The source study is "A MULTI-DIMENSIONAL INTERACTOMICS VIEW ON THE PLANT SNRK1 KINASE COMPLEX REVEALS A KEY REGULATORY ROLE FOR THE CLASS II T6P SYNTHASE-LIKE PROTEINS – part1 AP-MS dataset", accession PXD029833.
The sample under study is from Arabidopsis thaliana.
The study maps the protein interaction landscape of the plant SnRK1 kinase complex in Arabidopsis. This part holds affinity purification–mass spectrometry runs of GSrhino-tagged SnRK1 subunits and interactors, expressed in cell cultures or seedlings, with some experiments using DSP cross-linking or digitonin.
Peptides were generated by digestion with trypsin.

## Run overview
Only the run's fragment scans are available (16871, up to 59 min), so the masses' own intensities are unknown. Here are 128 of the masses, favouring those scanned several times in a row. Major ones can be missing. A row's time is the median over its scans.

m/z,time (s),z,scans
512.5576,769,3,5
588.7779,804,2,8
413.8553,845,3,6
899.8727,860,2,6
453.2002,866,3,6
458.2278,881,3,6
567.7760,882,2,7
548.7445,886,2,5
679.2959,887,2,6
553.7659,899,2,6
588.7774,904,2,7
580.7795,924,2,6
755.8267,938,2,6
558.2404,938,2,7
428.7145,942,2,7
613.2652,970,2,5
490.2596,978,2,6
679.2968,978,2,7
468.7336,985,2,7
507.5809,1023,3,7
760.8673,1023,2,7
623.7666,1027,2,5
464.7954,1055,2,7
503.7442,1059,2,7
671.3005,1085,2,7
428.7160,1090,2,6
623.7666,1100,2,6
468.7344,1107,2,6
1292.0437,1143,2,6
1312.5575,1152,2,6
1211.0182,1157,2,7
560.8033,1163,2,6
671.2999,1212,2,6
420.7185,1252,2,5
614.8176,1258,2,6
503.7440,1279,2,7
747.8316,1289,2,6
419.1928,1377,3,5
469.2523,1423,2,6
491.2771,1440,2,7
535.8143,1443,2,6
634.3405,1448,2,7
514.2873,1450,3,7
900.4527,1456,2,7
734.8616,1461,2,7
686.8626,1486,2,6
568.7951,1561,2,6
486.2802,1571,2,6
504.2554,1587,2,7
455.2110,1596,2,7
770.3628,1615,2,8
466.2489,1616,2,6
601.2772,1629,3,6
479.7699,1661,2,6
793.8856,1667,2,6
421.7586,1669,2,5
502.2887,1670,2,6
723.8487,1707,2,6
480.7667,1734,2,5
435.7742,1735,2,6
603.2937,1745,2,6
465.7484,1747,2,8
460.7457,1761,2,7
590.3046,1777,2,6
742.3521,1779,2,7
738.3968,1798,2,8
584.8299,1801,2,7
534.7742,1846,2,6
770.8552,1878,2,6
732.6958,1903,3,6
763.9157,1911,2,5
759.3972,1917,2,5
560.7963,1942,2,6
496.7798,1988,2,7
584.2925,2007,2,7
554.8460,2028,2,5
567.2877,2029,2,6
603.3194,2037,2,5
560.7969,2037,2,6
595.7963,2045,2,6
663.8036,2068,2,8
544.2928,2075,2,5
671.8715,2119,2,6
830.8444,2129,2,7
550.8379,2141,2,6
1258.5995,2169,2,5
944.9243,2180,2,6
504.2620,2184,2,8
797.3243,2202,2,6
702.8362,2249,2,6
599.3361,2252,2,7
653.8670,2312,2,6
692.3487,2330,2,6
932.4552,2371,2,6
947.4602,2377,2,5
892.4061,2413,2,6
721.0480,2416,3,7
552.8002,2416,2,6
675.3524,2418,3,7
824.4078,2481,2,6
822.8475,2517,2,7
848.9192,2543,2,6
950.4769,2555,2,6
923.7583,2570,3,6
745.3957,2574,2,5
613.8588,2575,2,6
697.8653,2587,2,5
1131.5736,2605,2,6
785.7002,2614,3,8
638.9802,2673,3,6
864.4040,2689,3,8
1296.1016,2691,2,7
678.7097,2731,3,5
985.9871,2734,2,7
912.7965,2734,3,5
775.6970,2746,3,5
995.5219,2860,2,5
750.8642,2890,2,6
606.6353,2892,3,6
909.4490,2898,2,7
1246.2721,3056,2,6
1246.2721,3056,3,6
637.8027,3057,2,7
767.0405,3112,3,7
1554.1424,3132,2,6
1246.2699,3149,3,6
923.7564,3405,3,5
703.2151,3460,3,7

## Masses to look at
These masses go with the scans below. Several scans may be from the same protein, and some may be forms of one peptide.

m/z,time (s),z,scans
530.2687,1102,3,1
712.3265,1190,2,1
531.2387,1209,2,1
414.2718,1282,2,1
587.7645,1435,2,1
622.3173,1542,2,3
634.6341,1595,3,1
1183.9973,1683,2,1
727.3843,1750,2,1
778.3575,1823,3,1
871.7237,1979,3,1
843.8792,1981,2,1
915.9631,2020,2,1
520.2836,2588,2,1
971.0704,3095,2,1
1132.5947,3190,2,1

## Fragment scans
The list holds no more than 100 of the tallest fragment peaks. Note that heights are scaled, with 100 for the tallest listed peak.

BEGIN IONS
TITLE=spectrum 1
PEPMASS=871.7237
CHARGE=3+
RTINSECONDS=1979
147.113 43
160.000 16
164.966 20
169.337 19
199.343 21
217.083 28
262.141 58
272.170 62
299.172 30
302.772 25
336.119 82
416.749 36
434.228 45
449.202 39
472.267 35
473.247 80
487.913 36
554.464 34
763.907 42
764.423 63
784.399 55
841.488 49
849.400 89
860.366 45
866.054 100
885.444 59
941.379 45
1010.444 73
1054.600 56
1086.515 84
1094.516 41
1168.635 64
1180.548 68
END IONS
Candidate: KLETFDDYVDDADNSTHNVTADK 90%
Assigned peaks:
- 147.113: y1
- 262.141: y2
- 434.228: y4
- 472.267: b4
- 784.399: y7
- 849.400: b7
- 866.054: prec-17(3+)
- 885.444: y8
- 1086.515: y10
- 1094.516: b9-17

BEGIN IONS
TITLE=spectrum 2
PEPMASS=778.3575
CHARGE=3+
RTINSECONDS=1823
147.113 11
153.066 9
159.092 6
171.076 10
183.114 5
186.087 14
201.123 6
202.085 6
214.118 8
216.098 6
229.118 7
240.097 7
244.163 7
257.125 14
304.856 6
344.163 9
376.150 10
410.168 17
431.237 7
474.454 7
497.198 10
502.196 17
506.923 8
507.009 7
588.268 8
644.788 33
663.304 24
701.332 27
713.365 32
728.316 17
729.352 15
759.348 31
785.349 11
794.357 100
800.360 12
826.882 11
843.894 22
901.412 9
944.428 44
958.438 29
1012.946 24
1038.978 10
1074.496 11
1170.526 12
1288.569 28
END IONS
Candidate: QGASTSNVADLGSWGTHGGSSGGNK selected as M+1 99%
Assigned peaks:
- 147.113: y1
- 159.092: imm W
- 186.087: b2
- 201.123: internal-DL-28
- 214.118: internal-NV
- 216.098: internal-GAS
- 229.118: internal-DL
- 240.097: b3-17
- 257.125: b3
- 588.268: y7-18
- 644.788: y14(2+)
- 663.304: y8
- 701.332: y15(2+)
- 728.316: b8-17
- 785.349: y17-18(2+)
- 794.357: y17(2+)
- 800.360: y9
- 826.882: b17-17(2+)
- 843.894: y18(2+)
- 901.412: y10
- 944.428: y20(2+)
- 958.438: y11
- 1170.526: b13-18
- 1288.569: y14

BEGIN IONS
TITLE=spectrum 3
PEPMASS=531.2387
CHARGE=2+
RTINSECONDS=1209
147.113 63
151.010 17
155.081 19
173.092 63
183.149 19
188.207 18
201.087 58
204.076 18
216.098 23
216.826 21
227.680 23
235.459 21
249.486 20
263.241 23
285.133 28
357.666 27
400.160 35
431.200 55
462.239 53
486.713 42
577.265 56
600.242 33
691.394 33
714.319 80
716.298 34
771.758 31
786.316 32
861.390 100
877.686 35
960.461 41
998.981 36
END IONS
Candidate: AEFHDWEK 99%
Assigned peaks:
- 147.113: y1
- 173.092: a2
- 201.087: b2
- 285.133: internal-FH
- 357.666: y5(2+)
- 400.160: internal-FHD
- 431.200: y6(2+)
- 462.239: y3
- 486.713: y7-18(2+)
- 577.265: y4
- 600.242: b5
- 714.319: y5
- 786.316: b6
- 861.390: y6

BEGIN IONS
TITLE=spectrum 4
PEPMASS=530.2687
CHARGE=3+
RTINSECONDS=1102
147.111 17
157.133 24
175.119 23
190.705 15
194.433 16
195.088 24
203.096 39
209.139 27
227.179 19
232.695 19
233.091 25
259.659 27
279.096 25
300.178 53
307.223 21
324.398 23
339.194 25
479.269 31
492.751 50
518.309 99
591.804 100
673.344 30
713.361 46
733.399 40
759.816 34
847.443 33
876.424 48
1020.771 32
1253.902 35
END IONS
Candidate: YDKPTHNSQPVFR 99%
Assigned peaks:
- 175.119: y1
- 259.659: y4(2+)
- 279.096: b2
- 492.751: y8(2+)
- 518.309: y4
- 591.804: y10(2+)
- 713.361: y12(2+)
- 733.399: y6
- 847.443: y7

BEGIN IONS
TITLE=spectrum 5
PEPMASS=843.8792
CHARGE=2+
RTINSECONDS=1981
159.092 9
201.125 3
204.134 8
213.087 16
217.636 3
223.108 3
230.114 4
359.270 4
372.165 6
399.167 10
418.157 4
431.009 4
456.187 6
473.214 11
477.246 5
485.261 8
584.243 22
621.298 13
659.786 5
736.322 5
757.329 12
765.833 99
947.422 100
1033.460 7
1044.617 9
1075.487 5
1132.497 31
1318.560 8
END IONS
Candidate: GVPDWGQPNDGSSWGK 99%
Assigned peaks:
- 159.092: imm W
- 204.134: y2
- 213.087: internal-PD
- 372.165: internal-WGQ
- 399.167: internal-PDW
- 456.187: internal-PDWG
- 477.246: y4
- 584.243: internal-PDWGQ
- 621.298: y6
- 659.786: y12(2+)
- 736.322: y7
- 757.329: y14-17(2+)
- 765.833: y14(2+)
- 947.422: y9
- 1075.487: y10
- 1132.497: y11
- 1318.560: y12

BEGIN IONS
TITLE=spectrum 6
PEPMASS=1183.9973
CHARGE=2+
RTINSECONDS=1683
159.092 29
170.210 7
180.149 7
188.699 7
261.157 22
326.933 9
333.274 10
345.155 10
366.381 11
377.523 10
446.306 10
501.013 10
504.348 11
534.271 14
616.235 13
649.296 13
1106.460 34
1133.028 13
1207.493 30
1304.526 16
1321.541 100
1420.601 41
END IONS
Candidate: SAWGTSNDQVNTDNNNDSWNK 90%
Assigned peaks:
- 159.092: imm W
- 261.157: y2
- 345.155: b3
- 534.271: y4
- 649.296: y5
- 1106.460: y9
- 1207.493: y10
- 1304.526: y11-17
- 1321.541: y11
- 1420.601: y12

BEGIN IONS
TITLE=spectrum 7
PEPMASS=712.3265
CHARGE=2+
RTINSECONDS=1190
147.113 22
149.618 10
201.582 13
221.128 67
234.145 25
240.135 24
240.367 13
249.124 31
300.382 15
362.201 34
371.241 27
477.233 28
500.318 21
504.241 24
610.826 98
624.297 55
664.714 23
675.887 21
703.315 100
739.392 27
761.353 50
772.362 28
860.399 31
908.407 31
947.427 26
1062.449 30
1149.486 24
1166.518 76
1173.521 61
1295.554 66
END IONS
Candidate: KEEEFHFDQSK 99%
Assigned peaks:
- 147.113: y1
- 234.145: y2
- 240.135: b2-18
- 362.201: y3
- 477.233: y4
- 624.297: y5
- 703.315: prec-18(2+)
- 761.353: y6
- 947.427: b7
- 1062.449: b8
- 1149.486: y9-17
- 1166.518: y9
- 1295.554: y10

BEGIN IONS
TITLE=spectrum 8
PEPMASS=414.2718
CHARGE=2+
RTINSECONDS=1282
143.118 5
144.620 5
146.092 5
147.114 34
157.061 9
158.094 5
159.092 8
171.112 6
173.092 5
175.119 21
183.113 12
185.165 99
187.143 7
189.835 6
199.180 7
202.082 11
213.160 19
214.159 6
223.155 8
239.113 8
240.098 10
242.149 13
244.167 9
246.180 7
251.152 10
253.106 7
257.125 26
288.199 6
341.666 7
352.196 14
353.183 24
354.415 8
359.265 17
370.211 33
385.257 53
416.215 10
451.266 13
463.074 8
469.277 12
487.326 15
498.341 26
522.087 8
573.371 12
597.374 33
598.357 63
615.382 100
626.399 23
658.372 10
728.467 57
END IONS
Candidate: VIQQIVK 98%
Assigned peaks:
- 147.114: y1
- 185.165: a2
- 213.160: b2
- 242.149: internal-IQ
- 244.167: y4(2+)
- 246.180: y2
- 257.125: internal-QQ
- 359.265: y3
- 370.211: internal-IQQ
- 451.266: b4-18
- 469.277: b4
- 487.326: y4
- 598.357: y5-17
- 615.382: y5
- 728.467: y6

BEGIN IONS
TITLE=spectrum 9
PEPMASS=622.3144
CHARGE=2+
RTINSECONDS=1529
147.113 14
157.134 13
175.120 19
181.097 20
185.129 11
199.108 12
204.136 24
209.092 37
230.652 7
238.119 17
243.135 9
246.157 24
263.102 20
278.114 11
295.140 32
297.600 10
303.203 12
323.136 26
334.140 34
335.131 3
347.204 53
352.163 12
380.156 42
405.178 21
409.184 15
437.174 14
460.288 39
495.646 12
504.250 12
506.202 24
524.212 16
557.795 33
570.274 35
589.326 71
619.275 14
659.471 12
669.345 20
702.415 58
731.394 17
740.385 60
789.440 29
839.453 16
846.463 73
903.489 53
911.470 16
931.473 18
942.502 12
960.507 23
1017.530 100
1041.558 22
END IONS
Candidate: DFAAVAVGSNHR 99%
Assigned peaks:
- 175.120: y1
- 263.102: b2
- 334.140: b3
- 405.178: b4
- 504.250: b5
- 570.274: y5
- 669.345: y6
- 740.385: y7
- 839.453: y8

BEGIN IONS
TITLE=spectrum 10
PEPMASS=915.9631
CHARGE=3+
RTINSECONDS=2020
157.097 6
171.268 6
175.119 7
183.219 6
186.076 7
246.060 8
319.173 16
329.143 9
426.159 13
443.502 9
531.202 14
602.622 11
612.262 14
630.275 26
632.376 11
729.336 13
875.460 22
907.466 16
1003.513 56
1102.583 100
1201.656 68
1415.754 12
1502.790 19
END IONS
Candidate: unidentified
A peptide near this m/z would explain some peaks: SPGSSDVVVQNESLLSGR [z=2] - y1 175.119, y3 319.173, b4 329.143, b6 531.202, b7 630.275, y6 632.376, b8 729.336, y8 875.460, y9 1003.513, y10 1102.583, y11 1201.656, y13 1415.754, y14 1502.790

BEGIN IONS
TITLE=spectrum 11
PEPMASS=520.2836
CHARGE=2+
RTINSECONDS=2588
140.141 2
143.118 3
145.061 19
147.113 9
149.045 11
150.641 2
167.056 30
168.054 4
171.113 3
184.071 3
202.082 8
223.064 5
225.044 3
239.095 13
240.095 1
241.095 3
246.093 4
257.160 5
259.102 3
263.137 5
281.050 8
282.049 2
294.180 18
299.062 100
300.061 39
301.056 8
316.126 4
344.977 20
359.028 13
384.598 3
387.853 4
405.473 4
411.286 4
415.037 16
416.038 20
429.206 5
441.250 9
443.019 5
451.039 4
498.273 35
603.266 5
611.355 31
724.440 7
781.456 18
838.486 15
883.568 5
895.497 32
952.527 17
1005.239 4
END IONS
Candidate: SGGGGLLGFFK 99%
Assigned peaks:
- 143.118: internal-GL-28
- 145.061: b2
- 147.113: y1
- 171.113: internal-GL
- 184.071: b3-18
- 202.082: b3
- 241.095: b4-18
- 259.102: b4
- 294.180: y2
- 316.126: b5
- 429.206: b6
- 441.250: y3
- 498.273: y4
- 611.355: y5
- 724.440: y6
- 781.456: y7
- 838.486: y8
- 895.497: y9
- 952.527: y10

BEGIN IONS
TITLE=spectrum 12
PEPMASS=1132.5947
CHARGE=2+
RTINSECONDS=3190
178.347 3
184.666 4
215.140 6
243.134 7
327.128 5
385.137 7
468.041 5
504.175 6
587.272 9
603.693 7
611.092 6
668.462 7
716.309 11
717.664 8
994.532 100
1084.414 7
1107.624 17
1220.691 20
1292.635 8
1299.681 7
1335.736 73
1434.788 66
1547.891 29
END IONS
Candidate: LEADDTALVDLIPFLEYVAR selected as M+1 90%
Assigned peaks:
- 215.140: a2
- 243.134: b2
- 716.309: b7
- 994.532: y8
- 1107.624: y9
- 1220.691: y10
- 1335.736: y11
- 1434.788: y12
- 1547.891: y13

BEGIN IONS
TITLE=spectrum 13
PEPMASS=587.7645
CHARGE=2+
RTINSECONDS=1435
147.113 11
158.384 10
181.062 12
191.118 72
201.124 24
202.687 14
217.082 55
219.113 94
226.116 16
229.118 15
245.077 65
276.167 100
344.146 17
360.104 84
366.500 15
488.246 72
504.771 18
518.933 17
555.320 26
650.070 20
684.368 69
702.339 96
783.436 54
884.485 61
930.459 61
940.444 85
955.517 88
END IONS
Candidate: DEDLDVPDTR 99%
Assigned peaks:
- 201.124: internal-DL-28
- 217.082: a2
- 229.118: internal-DL
- 245.077: b2
- 276.167: y2
- 344.146: internal-DLD
- 360.104: b3
- 488.246: y4
- 702.339: y6
- 930.459: y8
Likely interfering peptide: FAATVESAHLK [z=2] - y1 147.113, b2 219.113, y6 684.368, y7 783.436, y8 884.485, y9 955.517

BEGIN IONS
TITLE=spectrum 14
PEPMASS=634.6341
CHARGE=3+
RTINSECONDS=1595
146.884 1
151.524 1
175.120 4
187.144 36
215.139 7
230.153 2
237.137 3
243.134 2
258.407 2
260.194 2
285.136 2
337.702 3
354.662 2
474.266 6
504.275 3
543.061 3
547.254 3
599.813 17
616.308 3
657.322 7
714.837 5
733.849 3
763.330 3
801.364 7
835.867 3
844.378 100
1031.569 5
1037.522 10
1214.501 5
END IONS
Candidate: TISGDDDLPQRDDIGER 90%
Assigned peaks:
- 175.120: y1
- 187.144: a2
- 215.139: b2
- 474.266: y4
- 599.813: y10(2+)
- 657.322: y11(2+)
- 714.837: y12(2+)
- 835.867: y15-17(2+)
- 844.378: y15(2+)

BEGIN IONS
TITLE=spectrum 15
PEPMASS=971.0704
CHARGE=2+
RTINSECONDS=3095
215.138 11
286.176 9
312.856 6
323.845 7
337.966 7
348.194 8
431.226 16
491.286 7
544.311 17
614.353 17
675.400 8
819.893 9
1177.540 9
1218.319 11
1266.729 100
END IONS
Candidate: TLAYLLPILSEIGPLAEK 60% or something unlisted 40%
Assigned peaks:
- 215.138: b2
- 286.176: b3
- 348.194: internal-LAY
- 431.226: b4-18
- 544.311: b5-18
- 614.353: y6
- 675.400: b6
- 1266.729: y12

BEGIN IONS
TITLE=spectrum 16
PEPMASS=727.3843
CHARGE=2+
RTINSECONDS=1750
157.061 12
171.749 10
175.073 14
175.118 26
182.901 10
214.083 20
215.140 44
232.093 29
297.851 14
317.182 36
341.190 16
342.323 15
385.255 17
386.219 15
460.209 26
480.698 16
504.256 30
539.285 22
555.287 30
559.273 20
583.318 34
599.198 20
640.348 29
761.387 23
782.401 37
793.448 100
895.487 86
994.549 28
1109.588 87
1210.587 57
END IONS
Candidate: SSGIDVIDKYQTK 99%
Assigned peaks:
- 157.061: b2-18
- 175.073: b2
- 214.083: b3-18
- 232.093: b3
- 460.209: b5
- 539.285: y4
- 555.287: y9(2+)
- 559.273: b6
- 640.348: y11(2+)
- 782.401: y6
- 895.487: y7
- 994.549: y8
- 1109.588: y9

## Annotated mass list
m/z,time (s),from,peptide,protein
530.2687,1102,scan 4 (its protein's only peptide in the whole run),YDKPTHNSQPVFR,mRNA guanylyltransferase (F4IYM6) (rests on one peptide)
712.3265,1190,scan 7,KEEEFHFDQSK,CTN
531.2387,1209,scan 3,AEFHDWEK,CTN
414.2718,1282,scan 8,VIQQIVK,Uncharacterized protein (A0A178UJH9)
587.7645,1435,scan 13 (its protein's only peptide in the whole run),DEDLDVPDTR,NSRA (rests on one peptide)
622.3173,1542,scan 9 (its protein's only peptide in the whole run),DFAAVAVGSNHR,RFC4 (rests on one peptide)
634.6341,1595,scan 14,TISGDDDLPQRDDIGER,THAL
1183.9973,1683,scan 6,SAWGTSNDQVNTDNNNDSWNK,RDM3
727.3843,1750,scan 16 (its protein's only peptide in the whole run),SSGIDVIDKYQTK,TIM50 (rests on one peptide)
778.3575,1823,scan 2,QGASTSNVADLGSWGTHGGSSGGNK selected as M+1,RDM3
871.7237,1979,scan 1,KLETFDDYVDDADNSTHNVTADK,THAL
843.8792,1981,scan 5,GVPDWGQPNDGSSWGK,RDM3
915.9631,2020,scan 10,unknown,-
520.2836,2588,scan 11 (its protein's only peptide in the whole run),SGGGGLLGFFK,HIPP34 (rests on one peptide)
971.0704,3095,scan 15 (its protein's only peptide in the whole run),TLAYLLPILSEIGPLAEK (uncertain),"RH47, if the peptide is right (rests on one peptide)"
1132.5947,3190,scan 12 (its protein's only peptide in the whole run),LEADDTALVDLIPFLEYVAR selected as M+1,TIM50 (rests on one peptide)

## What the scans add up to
- Scans 1 and 14: 2 peptides of Protein THALLO (THAL, Q8L3P4). These scans cover residues 443-465 and 478-494 of its 654 residues.
- Scans 2, 5 and 6: 3 peptides of Protein RNA-directed DNA methylation 3 (RDM3, F4JW79). These scans cover residues 805-829, 931-946 and 1431-1451 of its 1493 residues.
- Scans 3 and 7: 2 peptides of Splicing factor Cactin (CTN, F4I2J8). These scans cover residues 199-217 of its 716 residues.
- Scans 12 and 16: 2 peptides of Mitochondrial import inner membrane translocase subunit TIM50 (TIM50, Q8VYE2). These scans cover residues 129-141 and 312-331 of its 376 residues.